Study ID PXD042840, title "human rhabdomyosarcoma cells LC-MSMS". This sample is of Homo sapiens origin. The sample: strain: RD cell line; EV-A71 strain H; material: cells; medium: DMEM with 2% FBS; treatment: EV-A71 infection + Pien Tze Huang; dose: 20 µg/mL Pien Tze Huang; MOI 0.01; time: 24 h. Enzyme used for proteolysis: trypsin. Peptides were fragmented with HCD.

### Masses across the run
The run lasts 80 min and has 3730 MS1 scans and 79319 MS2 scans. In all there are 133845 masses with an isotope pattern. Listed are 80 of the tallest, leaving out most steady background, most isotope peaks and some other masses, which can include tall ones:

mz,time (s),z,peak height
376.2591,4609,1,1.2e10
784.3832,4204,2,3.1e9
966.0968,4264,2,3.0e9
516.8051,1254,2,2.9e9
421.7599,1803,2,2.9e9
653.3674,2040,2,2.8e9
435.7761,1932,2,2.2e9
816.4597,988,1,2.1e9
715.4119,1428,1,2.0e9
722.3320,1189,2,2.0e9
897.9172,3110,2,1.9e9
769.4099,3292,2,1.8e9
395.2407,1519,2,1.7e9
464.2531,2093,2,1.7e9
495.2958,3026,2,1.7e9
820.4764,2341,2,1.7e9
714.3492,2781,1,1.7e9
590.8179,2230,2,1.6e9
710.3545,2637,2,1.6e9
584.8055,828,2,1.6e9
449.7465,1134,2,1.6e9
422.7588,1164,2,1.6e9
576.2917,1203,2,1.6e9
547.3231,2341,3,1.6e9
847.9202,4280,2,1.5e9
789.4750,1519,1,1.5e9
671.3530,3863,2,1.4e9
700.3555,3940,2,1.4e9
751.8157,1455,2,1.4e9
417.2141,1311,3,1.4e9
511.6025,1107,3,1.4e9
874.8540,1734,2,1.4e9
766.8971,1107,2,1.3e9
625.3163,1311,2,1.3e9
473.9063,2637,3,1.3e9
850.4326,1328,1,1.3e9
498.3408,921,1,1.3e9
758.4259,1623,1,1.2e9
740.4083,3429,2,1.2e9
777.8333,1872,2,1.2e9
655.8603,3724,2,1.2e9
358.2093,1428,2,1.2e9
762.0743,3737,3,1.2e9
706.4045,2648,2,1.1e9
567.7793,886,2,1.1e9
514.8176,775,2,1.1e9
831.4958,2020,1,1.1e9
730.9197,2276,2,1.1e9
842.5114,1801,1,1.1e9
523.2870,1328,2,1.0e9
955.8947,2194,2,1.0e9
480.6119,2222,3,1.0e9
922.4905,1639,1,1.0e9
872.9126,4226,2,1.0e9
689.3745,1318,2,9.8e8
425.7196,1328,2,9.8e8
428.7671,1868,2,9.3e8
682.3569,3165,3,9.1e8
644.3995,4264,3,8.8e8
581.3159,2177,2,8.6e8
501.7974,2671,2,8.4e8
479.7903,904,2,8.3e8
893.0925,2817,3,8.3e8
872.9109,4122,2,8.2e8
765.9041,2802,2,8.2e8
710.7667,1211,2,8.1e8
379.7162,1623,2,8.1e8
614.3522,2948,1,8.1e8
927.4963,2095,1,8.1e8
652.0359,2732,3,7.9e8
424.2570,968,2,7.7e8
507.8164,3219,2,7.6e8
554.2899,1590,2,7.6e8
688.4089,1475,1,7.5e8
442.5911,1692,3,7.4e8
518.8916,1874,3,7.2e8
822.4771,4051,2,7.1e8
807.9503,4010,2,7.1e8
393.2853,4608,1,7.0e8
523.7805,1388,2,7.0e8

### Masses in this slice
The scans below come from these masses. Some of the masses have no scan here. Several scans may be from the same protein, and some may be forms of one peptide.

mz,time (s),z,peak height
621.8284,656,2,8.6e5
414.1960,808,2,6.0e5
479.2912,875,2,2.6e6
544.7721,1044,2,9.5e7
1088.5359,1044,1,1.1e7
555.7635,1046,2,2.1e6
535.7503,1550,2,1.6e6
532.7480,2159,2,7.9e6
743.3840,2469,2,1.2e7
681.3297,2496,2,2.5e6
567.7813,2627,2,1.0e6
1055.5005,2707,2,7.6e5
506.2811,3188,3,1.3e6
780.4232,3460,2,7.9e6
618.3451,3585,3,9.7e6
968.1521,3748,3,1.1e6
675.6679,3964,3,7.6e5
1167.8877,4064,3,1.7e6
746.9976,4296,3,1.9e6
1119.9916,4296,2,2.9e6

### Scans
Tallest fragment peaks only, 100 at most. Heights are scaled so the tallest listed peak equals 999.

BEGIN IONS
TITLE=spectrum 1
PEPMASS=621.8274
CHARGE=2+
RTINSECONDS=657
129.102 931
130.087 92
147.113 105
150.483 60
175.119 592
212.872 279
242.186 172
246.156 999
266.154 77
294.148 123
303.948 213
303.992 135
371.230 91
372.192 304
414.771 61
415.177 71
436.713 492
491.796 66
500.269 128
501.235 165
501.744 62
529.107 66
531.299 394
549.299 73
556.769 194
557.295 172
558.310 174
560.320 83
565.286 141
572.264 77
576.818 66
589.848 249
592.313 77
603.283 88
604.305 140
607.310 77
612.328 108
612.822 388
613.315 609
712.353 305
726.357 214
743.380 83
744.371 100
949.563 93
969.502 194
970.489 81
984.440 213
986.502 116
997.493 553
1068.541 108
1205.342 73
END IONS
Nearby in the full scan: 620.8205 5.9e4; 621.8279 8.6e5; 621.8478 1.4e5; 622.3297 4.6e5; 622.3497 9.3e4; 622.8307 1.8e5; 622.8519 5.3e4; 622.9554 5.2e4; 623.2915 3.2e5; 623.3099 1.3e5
Best hit: LKEEPDREAR
Posterior probability: 0.99
Peak labels: 175.119 is y1, 246.156 is y2, 531.299 is y4, 743.380 is y6, 372.192 is y6 2+, 436.713 is y7 2+, 501.235 is y8 2+, 565.286 is y9 2+, 242.186 is b2, 371.230 is b3, 500.269 is b4, 712.353 is b6, 997.493 is b8, 1068.541 is b9, 726.357 is y6-NH3, 984.440 is y8-NH3, 556.769 is y9-NH3 2+, 969.502 is a8, 612.822 is p-H2O 2+, 613.315 is p-NH3 2+

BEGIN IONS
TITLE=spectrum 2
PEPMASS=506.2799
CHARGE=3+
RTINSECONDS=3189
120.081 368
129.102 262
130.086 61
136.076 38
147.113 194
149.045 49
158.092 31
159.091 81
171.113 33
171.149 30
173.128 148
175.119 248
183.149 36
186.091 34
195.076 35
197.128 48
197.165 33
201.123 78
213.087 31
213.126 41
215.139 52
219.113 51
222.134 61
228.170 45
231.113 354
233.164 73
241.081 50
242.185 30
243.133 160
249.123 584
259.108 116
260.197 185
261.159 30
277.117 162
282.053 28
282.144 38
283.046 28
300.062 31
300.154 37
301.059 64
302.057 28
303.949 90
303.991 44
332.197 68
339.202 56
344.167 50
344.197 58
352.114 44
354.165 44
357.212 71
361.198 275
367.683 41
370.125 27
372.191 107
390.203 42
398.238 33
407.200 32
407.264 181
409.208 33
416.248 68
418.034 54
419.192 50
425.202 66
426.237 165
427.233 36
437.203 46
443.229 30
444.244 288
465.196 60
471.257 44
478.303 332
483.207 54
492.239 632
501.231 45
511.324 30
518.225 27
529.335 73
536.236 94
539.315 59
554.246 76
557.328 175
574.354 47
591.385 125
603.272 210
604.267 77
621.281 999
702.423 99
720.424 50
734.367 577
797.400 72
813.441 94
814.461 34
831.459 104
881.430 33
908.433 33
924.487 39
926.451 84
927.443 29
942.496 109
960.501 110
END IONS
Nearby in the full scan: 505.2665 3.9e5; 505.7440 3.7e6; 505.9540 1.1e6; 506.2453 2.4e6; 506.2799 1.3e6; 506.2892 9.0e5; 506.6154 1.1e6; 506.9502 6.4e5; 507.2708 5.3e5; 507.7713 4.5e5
Best hit: KVESLQ[-17.0265]EEIAFLK
Posterior probability: 0.75
Peak labels: 147.113 is y1, 260.197 is y2, 407.264 is y3, 478.303 is y4, 591.385 is y5, 720.424 is y6, 960.501 is y8, 228.170 is b2, 357.212 is b3, 444.244 is b4, 557.328 is b5, 797.400 is b7, 926.451 is b8, 129.102 is y1-H2O, 130.086 is y1-NH3, 242.185 is y2-H2O, 574.354 is y5-NH3, 702.423 is y6-H2O, 831.459 is y7-H2O, 942.496 is y8-H2O, 339.202 is b3-H2O, 426.237 is b4-H2O, 539.315 is b5-H2O, 390.203 is b7-H2O 2+, 908.433 is b8-H2O, 416.248 is a4, 529.335 is a5, 332.197 is int(IAF), 352.114 is int(Q[-17.0265]EE-H2O), 354.165 is int(LQ[-17.0265]E), 370.125 is int(Q[-17.0265]EE), 483.207 is int(LQ[-17.0265]EE), 120.081 is immonium F

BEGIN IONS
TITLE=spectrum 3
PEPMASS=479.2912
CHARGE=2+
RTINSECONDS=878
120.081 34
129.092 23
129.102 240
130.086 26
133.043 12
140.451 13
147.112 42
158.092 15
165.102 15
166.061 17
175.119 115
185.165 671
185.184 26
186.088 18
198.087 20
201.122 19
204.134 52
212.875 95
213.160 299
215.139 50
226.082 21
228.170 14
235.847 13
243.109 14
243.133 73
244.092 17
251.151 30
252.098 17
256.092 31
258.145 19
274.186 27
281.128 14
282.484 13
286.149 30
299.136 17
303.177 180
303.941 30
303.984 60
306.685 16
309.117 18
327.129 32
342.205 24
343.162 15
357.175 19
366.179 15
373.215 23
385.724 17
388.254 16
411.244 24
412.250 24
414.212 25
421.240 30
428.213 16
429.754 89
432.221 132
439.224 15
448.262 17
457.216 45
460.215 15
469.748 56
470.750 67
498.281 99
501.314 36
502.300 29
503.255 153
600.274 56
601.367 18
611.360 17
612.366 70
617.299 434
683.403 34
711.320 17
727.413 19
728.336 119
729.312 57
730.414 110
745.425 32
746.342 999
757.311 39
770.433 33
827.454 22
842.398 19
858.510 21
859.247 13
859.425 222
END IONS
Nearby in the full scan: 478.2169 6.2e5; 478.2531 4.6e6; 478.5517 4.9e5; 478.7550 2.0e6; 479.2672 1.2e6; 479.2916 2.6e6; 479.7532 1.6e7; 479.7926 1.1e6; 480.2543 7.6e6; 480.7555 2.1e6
Best hit: VKEVNLQK
Posterior probability: 0.90
Peak labels: 147.112 is y1, 388.254 is y3, 502.300 is y4, 601.367 is y5, 730.414 is y6, 858.510 is y7, 429.754 is y7 2+, 228.170 is b2, 683.403 is b6, 342.205 is b6 2+, 129.102 is y1-H2O, 130.086 is y1-NH3, 258.145 is y2-NH3, 421.240 is y7-NH3 2+
Another precursor seems to contribute: VLENAEGAR, charge 2, m/z 479.75; its peaks: 175.119 is y1, 213.160 is b2, 303.177 is y3, 432.221 is y4, 503.255 is y5, 617.299 is y6, 746.342 is y7, 859.425 is y8

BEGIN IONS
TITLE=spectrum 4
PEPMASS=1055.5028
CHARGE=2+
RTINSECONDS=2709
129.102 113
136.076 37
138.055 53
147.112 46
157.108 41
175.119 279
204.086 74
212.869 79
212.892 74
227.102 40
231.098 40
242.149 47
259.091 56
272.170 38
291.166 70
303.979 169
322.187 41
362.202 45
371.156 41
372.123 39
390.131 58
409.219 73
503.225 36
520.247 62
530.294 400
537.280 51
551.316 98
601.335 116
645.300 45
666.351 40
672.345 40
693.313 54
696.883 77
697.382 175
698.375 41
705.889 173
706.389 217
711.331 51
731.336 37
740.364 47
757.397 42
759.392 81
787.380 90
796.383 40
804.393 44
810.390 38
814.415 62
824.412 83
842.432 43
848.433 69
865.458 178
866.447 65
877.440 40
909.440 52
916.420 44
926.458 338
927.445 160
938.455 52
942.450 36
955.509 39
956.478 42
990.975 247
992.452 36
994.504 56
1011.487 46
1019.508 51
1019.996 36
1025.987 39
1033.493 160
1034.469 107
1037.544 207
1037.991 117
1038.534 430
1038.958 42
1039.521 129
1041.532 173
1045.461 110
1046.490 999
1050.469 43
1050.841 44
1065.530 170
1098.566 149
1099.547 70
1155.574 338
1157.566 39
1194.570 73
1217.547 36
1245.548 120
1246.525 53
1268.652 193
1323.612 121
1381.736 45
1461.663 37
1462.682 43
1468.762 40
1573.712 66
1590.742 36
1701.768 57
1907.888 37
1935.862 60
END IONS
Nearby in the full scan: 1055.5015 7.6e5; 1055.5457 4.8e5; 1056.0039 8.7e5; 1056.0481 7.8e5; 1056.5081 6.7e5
Best hit: EEMLQREEAENTLQSFR
Posterior probability: 0.99
Peak labels: 175.119 is y1, 322.187 is y2, 409.219 is y3, 537.280 is y4, 865.458 is y7, 994.504 is y8, 1065.530 is y9, 1194.570 is y10, 1323.612 is y11, 740.364 is y12 2+, 804.393 is y13 2+, 926.458 is y15 2+, 990.975 is y16 2+, 259.091 is b2, 390.131 is b3, 503.225 is b4, 787.380 is b6, 916.420 is b7, 1045.461 is b8, 1245.548 is b10, 1573.712 is b13, 1701.768 is b14, 1935.862 is b16, 157.108 is y1-H2O, 520.247 is y4-NH3, 848.433 is y7-NH3, 1462.682 is y12-NH3, 1590.742 is y13-NH3, 372.123 is b3-H2O, 231.098 is a2, 1217.547 is a10, 1907.888 is a16, 1046.490 is p-H2O 2+

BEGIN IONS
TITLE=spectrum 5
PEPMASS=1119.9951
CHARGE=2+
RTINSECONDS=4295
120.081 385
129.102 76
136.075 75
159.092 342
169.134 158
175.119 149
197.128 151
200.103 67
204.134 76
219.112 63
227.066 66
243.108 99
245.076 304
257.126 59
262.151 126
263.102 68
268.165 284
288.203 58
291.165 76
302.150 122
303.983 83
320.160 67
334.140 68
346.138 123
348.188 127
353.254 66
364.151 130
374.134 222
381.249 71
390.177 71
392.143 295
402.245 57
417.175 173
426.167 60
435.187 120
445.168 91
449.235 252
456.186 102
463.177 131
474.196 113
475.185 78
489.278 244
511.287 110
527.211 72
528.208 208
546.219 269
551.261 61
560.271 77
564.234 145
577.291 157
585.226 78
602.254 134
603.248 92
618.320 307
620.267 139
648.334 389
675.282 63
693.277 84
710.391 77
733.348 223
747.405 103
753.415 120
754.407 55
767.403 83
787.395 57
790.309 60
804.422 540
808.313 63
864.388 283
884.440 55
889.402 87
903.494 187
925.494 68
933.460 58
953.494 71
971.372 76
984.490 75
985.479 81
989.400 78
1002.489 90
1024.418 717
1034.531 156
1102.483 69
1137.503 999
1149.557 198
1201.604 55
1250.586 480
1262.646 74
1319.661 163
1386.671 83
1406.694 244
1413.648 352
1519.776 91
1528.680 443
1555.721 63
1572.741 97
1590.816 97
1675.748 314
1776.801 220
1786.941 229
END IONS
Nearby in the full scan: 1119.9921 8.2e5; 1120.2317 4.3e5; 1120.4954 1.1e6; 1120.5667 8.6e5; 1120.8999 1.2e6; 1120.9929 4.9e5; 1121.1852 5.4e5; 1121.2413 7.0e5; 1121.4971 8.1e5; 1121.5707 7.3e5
Best hit: EDFATFDYILC[+57.0215]MDESNLR
Posterior probability: 0.99
Peak labels: 175.119 is y1, 288.203 is y2, 402.245 is y3, 489.278 is y4, 618.320 is y5, 733.348 is y6, 864.388 is y7, 1024.418 is y8, 1137.503 is y9, 1250.586 is y10, 1413.648 is y11, 1528.680 is y12, 1675.748 is y13, 1776.801 is y14, 245.076 is b2, 392.143 is b3, 463.177 is b4, 564.234 is b5, 1102.483 is b9, 227.066 is b2-H2O, 374.134 is b3-H2O, 445.168 is b4-H2O, 546.219 is b5-H2O, 808.313 is b7-H2O, 971.372 is b8-H2O, 364.151 is a3, 435.187 is a4, 219.112 is int(FA), 263.102 is int(DF), 302.150 is int(FAT-H2O), 320.160 is int(FAT), 334.140 is int(DFA), 426.167 is int(FDY), 527.211 is int(TFDY), 120.081 is immonium F, 136.075 is immonium Y

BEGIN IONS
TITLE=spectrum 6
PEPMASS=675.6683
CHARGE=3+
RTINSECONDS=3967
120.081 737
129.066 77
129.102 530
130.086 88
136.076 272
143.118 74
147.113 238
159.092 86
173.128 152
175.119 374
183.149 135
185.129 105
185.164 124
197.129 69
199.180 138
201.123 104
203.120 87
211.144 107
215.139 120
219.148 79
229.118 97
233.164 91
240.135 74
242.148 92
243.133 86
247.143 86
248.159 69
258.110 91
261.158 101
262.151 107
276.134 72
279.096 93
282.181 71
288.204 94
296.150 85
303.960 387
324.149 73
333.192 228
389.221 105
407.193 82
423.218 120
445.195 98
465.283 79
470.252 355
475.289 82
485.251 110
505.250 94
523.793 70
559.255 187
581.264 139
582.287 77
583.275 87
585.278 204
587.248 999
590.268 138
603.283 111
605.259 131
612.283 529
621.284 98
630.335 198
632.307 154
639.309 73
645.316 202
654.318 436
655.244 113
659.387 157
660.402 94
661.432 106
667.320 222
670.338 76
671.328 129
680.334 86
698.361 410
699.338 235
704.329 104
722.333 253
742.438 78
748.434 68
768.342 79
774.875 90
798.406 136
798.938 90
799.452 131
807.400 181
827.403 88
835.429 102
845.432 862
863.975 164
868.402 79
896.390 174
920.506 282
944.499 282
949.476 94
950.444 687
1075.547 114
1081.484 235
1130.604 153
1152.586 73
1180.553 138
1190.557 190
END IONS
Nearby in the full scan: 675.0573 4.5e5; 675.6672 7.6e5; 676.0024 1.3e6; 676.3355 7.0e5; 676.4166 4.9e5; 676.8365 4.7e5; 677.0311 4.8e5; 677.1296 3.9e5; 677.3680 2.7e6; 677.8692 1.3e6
Best hit: KYDVDTLDMVFLDHWK
Posterior probability: 0.99
Peak labels: 147.113 is y1, 333.192 is y2, 470.252 is y3, 585.278 is y4, 698.361 is y5, 845.432 is y6, 423.218 is y6 2+, 944.499 is y7, 1075.547 is y8, 1190.557 is y9, 407.193 is b3, 621.284 is b5, 722.333 is b6, 950.444 is b8, 1081.484 is b9, 1180.553 is b10, 129.102 is y1-H2O, 130.086 is y1-NH3, 603.283 is b5-H2O, 704.329 is b6-H2O, 445.195 is int(DTLD), 120.081 is immonium F, 136.076 is immonium Y, 159.092 is immonium W

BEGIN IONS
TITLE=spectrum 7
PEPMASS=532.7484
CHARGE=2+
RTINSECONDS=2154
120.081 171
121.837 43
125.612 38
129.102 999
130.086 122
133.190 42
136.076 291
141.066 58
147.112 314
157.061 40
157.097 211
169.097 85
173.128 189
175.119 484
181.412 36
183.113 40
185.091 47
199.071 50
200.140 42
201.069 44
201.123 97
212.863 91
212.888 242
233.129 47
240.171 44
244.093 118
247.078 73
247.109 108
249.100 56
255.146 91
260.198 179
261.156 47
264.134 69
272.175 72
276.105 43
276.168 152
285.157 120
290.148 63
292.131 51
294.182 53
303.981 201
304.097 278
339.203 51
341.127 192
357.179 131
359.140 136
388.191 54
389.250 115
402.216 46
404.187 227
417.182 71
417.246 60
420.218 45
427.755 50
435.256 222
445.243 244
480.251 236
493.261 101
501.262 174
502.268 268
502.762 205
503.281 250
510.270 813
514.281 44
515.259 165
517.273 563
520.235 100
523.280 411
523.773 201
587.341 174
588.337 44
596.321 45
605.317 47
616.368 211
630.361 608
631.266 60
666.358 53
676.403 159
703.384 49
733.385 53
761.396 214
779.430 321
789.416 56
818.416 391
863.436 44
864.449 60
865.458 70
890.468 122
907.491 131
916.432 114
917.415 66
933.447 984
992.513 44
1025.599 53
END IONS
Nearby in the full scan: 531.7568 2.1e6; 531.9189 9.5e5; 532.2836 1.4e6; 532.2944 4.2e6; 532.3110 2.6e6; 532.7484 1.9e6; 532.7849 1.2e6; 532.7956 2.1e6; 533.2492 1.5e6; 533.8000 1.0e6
Best hit: MN[+0.9840]GMLLNDR
Posterior probability: 0.99
Peak labels: 175.119 is y1, 290.148 is y2, 404.187 is y3, 517.273 is y4, 630.361 is y5, 761.396 is y6, 818.416 is y7, 933.447 is y8, 247.078 is b2, 304.097 is b3, 916.432 is y8-NH3, 276.105 is a3, 417.182 is int(N[+0.9840]GML)

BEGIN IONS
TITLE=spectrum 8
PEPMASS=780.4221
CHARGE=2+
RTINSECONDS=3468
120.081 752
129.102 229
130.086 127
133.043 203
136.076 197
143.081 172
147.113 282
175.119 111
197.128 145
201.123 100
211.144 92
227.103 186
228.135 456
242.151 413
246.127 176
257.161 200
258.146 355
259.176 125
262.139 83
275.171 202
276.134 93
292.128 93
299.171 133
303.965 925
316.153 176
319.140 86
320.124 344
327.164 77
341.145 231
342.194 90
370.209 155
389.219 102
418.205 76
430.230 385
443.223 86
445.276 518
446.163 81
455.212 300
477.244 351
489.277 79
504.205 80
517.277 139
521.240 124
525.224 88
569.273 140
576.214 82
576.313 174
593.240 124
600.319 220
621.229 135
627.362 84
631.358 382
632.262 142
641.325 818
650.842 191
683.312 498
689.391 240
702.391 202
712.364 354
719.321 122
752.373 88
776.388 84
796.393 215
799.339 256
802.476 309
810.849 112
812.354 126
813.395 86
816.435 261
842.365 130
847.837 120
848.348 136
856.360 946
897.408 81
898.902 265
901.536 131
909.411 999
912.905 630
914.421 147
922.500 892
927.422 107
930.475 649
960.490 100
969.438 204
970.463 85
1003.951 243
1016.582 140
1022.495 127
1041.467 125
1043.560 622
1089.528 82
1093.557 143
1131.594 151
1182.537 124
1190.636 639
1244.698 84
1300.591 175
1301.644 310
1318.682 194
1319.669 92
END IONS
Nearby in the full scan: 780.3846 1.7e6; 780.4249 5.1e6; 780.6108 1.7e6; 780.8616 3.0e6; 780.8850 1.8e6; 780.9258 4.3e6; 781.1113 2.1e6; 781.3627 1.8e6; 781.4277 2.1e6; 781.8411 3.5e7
Best hit: AAVQFLNNAWGIQK
Posterior probability: 0.99
Peak labels: 147.113 is y1, 275.171 is y2, 445.276 is y4, 631.358 is y5, 702.391 is y6, 816.435 is y7, 930.475 is y8, 1043.560 is y9, 1190.636 is y10, 1318.682 is y11, 143.081 is b2, 242.151 is b3, 370.209 is b4, 517.277 is b5, 129.102 is y1-H2O, 130.086 is y1-NH3, 257.161 is y2-H2O, 258.146 is y2-NH3, 299.171 is int(AVQ), 389.219 is int(QFL), 120.081 is immonium F
Another precursor seems to contribute: NARPEDLMNMQHC[+57.0215]NLLC[+57.0215]LPENYQMK, charge 4, m/z 780.61; its peaks: 569.273 is y4, 683.312 is b6, 796.393 is b7, 812.354 is y6, 909.411 is y7, 1022.495 is y8

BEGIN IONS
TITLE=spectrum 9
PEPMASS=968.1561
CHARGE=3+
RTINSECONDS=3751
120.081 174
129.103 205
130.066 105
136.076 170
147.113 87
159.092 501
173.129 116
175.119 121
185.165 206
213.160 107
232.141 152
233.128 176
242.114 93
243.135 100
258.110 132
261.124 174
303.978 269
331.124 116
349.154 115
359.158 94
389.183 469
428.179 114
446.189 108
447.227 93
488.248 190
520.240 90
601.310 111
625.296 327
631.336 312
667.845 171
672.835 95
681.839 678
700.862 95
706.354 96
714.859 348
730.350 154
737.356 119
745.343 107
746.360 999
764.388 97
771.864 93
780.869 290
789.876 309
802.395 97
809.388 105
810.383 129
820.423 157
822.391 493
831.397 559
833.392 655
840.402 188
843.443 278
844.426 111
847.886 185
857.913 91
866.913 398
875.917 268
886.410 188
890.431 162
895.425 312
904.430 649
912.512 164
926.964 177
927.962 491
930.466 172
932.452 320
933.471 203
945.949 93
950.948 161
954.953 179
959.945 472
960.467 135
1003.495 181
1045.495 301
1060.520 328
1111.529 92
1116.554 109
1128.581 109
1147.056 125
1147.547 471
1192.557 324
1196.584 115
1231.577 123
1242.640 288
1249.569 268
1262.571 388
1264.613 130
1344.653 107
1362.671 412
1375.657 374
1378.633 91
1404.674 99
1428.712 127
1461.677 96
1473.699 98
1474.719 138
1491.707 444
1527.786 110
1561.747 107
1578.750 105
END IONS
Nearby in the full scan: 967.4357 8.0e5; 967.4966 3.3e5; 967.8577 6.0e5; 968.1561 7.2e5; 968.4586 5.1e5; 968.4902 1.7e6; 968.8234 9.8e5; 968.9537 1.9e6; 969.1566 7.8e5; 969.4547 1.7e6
Best hit: KLVTDQNISENWVIDSGAVSDWNVGR
Posterior probability: 0.99
Peak labels: 175.119 is y1, 232.141 is y2, 631.336 is y5, 746.360 is y6, 833.392 is y7, 932.452 is y8, 1003.495 is y9, 1060.520 is y10, 1147.547 is y11, 1262.571 is y12, 1375.657 is y13, 1474.719 is y14, 912.512 is b8, 1128.581 is b10, 1242.640 is b11, 1428.712 is b12, 714.859 is b12 2+, 1527.786 is b13, 764.388 is b13 2+, 822.391 is y15-NH3 2+, 706.354 is b12-NH3 2+, 331.124 is int(SEN), 159.092 is immonium W

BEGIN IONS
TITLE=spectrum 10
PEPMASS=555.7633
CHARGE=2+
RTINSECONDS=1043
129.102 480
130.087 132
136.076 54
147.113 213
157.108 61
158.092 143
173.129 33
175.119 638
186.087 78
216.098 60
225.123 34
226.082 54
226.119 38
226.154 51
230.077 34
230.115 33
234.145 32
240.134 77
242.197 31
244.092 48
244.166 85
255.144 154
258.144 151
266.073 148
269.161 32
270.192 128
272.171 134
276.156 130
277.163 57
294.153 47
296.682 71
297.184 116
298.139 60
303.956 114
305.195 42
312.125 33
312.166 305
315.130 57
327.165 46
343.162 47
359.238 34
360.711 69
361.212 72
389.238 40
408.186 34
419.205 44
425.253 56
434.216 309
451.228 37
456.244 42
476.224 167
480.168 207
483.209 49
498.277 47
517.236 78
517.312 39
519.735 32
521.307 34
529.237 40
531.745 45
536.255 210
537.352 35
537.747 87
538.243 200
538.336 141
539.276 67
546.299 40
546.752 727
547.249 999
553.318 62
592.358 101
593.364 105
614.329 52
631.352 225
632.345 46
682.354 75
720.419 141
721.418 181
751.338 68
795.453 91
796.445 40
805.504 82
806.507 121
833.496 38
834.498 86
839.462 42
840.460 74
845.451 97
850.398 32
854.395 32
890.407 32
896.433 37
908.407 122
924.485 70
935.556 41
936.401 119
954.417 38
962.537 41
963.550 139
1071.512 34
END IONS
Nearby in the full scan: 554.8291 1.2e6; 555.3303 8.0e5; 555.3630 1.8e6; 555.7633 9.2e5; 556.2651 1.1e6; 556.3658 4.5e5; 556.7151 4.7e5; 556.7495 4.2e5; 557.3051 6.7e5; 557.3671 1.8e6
Best hit: QDVDNASLAR plus a sodium ion in place of a proton (+21.982 Da), site not determined
Posterior probability: 0.90
Peak labels: 175.119 is y1, 359.238 is y3, 517.312 is y5, 631.352 is y6, 845.451 is y8, 266.073 is b2, 480.168 is b4, 936.401 is b9, 157.108 is y1-H2O, 158.092 is y1-NH3, 614.329 is y6-NH3, 483.209 is y9-NH3 2+, 908.407 is a9, 546.752 is p-H2O 2+, 547.249 is p-NH3 2+

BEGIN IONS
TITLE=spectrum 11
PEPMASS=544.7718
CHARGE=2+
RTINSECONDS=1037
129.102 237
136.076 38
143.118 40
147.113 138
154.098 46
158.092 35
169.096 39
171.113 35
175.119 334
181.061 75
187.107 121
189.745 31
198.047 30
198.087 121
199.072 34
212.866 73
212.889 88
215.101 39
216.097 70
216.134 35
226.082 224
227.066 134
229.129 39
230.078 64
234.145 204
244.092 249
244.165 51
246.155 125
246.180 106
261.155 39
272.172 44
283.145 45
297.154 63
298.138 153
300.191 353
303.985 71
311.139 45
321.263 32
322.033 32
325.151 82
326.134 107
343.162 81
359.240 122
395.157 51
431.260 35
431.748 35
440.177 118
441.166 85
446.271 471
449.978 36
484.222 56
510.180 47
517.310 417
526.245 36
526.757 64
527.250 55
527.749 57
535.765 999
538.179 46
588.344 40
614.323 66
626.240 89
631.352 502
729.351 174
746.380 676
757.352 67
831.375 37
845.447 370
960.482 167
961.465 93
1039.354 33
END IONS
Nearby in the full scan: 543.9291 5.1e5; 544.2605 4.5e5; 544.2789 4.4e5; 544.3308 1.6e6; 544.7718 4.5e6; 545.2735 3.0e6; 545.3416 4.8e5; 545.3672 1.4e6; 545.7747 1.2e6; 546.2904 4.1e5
Relative to scan 10, this peptide measures about 21.98 Da lighter. Recurring here: scan 10's y1, y3, y5, y6 and y8. Shifted by that mass: that scan's b2 to 244.092.
Best hit: QDVDNASLAR
Posterior probability: 0.99
Peak labels: 175.119 is y1, 246.155 is y2, 359.240 is y3, 446.271 is y4, 517.310 is y5, 631.352 is y6, 746.380 is y7, 845.447 is y8, 960.482 is y9, 244.092 is b2, 343.162 is b3, 158.092 is y1-NH3, 229.129 is y2-NH3, 614.323 is y6-NH3, 729.351 is y7-NH3, 226.082 is b2-H2O, 227.066 is b2-NH3, 325.151 is b3-H2O, 326.134 is b3-NH3, 440.177 is b4-H2O, 441.166 is b4-NH3, 626.240 is b6-NH3, 216.097 is a2, 535.765 is p-H2O 2+, 187.107 is int(DV-CO), 215.101 is int(DV), 230.078 is int(DN)

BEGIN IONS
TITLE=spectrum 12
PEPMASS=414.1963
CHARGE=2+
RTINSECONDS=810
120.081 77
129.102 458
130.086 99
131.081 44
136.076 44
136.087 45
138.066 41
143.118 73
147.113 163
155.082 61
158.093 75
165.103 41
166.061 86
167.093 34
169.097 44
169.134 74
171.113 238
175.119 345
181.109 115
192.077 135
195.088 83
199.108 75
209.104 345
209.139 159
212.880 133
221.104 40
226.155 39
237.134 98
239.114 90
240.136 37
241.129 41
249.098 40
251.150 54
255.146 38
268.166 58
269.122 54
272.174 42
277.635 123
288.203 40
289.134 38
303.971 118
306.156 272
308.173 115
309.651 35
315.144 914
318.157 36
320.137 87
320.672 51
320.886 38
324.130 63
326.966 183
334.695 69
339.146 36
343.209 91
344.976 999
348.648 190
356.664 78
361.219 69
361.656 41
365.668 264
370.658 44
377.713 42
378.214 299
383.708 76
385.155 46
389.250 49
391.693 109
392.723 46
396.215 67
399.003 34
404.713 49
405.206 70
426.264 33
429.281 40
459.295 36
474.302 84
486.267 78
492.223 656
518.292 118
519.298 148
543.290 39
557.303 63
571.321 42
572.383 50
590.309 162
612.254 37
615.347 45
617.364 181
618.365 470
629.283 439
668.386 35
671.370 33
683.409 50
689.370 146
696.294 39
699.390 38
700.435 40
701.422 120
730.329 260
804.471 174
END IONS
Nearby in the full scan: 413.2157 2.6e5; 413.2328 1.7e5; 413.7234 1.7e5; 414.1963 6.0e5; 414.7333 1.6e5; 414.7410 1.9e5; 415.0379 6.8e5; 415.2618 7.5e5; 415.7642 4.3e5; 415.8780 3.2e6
Best hit: PTHGEMR
Posterior probability: 0.95
Peak labels: 175.119 is y1, 306.156 is y2, 492.223 is y4, 629.283 is y5, 315.144 is y5 2+, 730.329 is y6, 365.668 is y6 2+, 199.108 is b2, 158.093 is y1-NH3, 289.134 is y2-NH3, 612.254 is y5-NH3, 356.664 is y6-H2O 2+, 318.157 is b3-H2O, 171.113 is a2, 308.173 is a3, 324.130 is int(HGE)

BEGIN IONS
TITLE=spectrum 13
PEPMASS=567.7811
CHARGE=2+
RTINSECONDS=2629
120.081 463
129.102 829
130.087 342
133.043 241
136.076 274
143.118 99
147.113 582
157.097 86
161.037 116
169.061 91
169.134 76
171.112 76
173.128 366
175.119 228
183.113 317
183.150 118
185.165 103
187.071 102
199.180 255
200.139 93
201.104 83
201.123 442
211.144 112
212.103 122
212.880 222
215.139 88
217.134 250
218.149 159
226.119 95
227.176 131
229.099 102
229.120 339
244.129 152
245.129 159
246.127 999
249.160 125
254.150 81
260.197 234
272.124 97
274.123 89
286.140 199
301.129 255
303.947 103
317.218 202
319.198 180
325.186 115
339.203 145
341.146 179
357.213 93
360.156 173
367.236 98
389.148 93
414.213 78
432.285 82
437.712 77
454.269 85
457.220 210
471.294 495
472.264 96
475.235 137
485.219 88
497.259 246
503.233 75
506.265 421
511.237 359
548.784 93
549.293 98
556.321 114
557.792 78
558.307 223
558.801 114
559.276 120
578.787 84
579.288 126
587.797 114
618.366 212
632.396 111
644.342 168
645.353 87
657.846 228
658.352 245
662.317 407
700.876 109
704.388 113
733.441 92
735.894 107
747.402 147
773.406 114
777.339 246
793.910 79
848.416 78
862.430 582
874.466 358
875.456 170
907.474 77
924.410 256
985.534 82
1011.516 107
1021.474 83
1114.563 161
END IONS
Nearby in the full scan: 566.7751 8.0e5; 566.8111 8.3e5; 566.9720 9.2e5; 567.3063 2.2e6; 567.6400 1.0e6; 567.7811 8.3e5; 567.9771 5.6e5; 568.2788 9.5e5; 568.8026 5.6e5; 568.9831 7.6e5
Best hit: IPFDPAEMSK
Posterior probability: 0.99
Peak labels: 147.113 is y1, 662.317 is y6, 777.339 is y7, 924.410 is y8, 1021.474 is y9, 511.237 is y9 2+, 211.144 is b2, 129.102 is y1-H2O, 130.087 is y1-NH3, 183.150 is a2, 120.081 is immonium F

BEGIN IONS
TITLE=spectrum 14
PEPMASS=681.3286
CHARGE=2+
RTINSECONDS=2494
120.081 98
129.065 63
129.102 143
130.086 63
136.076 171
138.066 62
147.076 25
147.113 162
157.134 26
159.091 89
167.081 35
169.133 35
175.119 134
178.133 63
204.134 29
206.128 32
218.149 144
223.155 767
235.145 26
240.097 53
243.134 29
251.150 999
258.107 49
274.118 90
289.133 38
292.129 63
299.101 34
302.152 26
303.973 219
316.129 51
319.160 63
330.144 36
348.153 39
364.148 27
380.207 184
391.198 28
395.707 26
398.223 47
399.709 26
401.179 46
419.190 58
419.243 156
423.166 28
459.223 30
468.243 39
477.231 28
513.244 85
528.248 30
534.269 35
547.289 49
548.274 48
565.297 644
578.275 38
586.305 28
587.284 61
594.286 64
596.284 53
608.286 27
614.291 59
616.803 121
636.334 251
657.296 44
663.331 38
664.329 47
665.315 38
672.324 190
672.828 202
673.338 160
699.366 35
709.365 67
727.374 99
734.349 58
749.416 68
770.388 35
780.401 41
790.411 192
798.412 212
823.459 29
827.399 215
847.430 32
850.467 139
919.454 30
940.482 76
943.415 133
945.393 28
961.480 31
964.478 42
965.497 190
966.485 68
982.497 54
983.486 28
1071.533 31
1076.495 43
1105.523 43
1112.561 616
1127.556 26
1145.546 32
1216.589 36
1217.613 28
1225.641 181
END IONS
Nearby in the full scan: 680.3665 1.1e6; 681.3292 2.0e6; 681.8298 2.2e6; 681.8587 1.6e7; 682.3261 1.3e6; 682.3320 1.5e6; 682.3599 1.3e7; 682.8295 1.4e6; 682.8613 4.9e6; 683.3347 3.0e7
Best hit: ERDNLAEDIMR
Posterior probability: 0.90
Peak labels: 175.119 is y1, 419.243 is y3, 534.269 is y4, 734.349 is y6, 847.430 is y7, 961.480 is y8, 1076.495 is y9, 616.803 is y10 2+, 401.179 is b3, 943.415 is b8, 289.133 is y2-NH3, 608.286 is y10-NH3 2+, 672.324 is p-H2O 2+, 672.828 is p-H2O 2+ isotope

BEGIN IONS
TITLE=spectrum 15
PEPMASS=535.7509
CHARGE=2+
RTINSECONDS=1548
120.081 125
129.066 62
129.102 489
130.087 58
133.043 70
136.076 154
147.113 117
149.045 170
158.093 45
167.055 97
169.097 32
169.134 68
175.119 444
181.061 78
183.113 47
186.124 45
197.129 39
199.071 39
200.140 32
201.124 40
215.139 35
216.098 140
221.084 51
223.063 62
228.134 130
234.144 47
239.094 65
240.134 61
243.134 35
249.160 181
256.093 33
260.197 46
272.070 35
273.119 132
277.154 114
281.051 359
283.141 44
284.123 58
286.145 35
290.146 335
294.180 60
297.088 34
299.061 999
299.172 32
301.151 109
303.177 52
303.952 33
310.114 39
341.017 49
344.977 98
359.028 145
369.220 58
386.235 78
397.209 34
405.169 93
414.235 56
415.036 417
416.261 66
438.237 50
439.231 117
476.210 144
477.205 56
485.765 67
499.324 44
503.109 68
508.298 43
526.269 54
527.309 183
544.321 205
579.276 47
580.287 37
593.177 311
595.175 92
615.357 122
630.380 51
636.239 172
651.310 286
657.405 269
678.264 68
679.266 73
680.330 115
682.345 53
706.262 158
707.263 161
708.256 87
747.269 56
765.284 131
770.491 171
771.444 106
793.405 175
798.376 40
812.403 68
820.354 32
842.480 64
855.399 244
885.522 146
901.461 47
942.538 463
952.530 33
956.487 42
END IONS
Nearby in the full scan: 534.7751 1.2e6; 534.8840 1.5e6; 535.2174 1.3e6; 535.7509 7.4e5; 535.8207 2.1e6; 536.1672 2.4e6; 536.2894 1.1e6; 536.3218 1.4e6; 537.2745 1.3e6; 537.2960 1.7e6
Best hit: SQGFPDTYR
Posterior probability: 0.98
Peak labels: 175.119 is y1, 439.231 is y3, 651.310 is y5, 798.376 is y6, 855.399 is y7, 216.098 is b2, 273.119 is b3, 158.093 is y1-NH3, 199.071 is b2-NH3, 256.093 is b3-NH3, 120.081 is immonium F, 136.076 is immonium Y
Another precursor seems to contribute: KGDIIQLQR, charge 2, m/z 535.82; its peaks: 186.124 is b2, 301.151 is b3, 303.177 is y2, 414.235 is b4, 416.261 is y3, 544.321 is y4, 657.405 is y5, 770.491 is y6, 942.538 is y8

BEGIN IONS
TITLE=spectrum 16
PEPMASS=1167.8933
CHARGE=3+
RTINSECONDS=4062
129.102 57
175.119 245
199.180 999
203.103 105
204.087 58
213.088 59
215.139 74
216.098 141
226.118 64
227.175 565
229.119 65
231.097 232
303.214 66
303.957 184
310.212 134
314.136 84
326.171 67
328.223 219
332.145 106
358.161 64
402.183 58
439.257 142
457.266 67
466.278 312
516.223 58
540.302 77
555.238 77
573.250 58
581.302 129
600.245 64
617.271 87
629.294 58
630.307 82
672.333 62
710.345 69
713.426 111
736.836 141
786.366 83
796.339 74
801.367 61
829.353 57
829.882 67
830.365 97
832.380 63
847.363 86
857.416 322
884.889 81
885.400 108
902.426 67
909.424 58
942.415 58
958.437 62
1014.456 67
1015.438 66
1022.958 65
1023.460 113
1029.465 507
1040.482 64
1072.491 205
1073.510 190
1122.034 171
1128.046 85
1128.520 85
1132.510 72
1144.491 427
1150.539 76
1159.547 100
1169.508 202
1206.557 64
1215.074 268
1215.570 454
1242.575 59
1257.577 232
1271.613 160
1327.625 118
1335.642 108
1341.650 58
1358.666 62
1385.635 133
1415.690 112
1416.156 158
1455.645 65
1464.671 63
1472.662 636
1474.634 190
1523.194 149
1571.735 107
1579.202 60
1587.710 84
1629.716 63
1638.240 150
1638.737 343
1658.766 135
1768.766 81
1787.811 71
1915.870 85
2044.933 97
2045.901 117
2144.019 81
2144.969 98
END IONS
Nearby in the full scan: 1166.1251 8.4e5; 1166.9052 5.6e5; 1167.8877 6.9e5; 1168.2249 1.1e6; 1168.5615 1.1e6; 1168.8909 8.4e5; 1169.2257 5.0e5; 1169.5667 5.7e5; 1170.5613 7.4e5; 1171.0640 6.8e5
Best hit: LITETNC[+57.0215]QLWVVEEQSVSQIDGDFEDYKR
Posterior probability: 0.99
Peak labels: 175.119 is y1, 303.214 is y2, 466.278 is y3, 581.302 is y4, 710.345 is y5, 857.416 is y6, 1029.465 is y8, 1144.491 is y9, 1257.577 is y10, 629.294 is y10 2+, 1385.635 is y11, 1472.662 is y12, 736.836 is y12 2+, 1571.735 is y13, 786.366 is y13 2+, 1658.766 is y14, 829.882 is y14 2+, 1915.870 is y16, 958.437 is y16 2+, 2044.933 is y17, 1022.958 is y17 2+, 1072.491 is y18 2+, 1122.034 is y19 2+, 1215.074 is y20 2+, 1271.613 is y21 2+, 1335.642 is y22 2+, 1523.194 is y25 2+, 1587.710 is y26 2+, 1638.240 is y27 2+, 227.175 is b2, 328.223 is b3, 457.266 is b4, 832.380 is b7, 1358.666 is b11, 1455.645 is y12-NH3, 885.400 is y15-NH3 2+, 1014.456 is y17-NH3 2+, 1206.557 is y20-NH3 2+, 1579.202 is y26-NH3 2+, 1629.716 is y27-NH3 2+, 310.212 is b3-H2O, 439.257 is b4-H2O, 540.302 is b5-H2O, 1242.575 is b10-NH3, 1341.650 is b11-NH3, 199.180 is a2, 203.103 is int(TE-CO), 213.088 is int(TE-H2O), 215.139 is int(IT), 216.098 is int(TN), 229.119 is int(VE), 231.097 is int(TE), 314.136 is int(TET-H2O), 332.145 is int(TET), 358.161 is int(VEE), 402.183 is int(C[+57.0215]QL), 516.223 is int(NC[+57.0215]QL), 1023.460 is y17 2+ isotope, 1215.570 is y20 2+ isotope, 1638.737 is y27 2+ isotope

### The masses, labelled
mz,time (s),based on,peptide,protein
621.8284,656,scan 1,LKEEPDREAR,DNMT1
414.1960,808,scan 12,PTHGEMR,ABCF1
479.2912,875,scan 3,VKEVNLQK,NOL7
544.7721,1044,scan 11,QDVDNASLAR,VIM
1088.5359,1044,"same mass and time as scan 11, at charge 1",QDVDNASLAR,VIM
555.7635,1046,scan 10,QDVDNASLAR with a sodium ion in place of a proton (+21.982 Da) (unlocalised),VIM
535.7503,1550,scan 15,SQGFPDTYR,DNMT1
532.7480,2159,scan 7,MN[+0.9840]GMLLNDR,PABPC1 (or a close relative)
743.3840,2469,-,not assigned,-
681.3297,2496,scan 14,ERDNLAEDIMR,VIM
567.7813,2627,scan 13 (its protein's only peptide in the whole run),IPFDPAEMSK,RIGI (rests on one peptide)
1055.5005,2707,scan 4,EEMLQREEAENTLQSFR,VIM
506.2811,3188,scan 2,KVESLQ[-17.0265]EEIAFLK (uncertain),"VIM, if the peptide is right"
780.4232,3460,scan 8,AAVQFLNNAWGIQK,NOL7
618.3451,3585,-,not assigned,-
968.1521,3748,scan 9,KLVTDQNISENWVIDSGAVSDWNVGR,a variant or close relative of ACP1
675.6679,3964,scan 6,KYDVDTLDMVFLDHWK,COMT
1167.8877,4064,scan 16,LITETNC[+57.0215]QLWVVEEQSVSQIDGDFEDYKR,ABCF1
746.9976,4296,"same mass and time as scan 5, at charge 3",EDFATFDYILC[+57.0215]MDESNLR,ACP1
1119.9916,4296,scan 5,EDFATFDYILC[+57.0215]MDESNLR,ACP1

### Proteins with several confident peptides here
- Scans 1 and 15: 2 peptides of DNA (cytosine-5)-methyltransferase 1 (DNMT1, P26358). These scans cover residues 258-267 and 1556-1564 of its 1616 residues.
- Scans 3 and 8: 2 peptides of U3 small nucleolar RNA-associated protein NOL7 (NOL7, Q9UMY1). These scans cover residues 137-144 and 224-237 of its 257 residues.
- Scans 4, 10, 11 and 14: 3 peptides of Vimentin (VIM, P08670). These scans cover residues 174-184 and 191-217 of its 466 residues. Scan 2 may belong here too.
- Scans 5 and 9: 2 peptides of Low molecular weight phosphotyrosine protein phosphatase (ACP1, P24666) or of its close relatives.
- Scans 12 and 16: 2 peptides of ATP-binding cassette sub-family F member 1 (ABCF1, Q8NE71). These scans cover residues 677-683 and 801-829 of its 845 residues.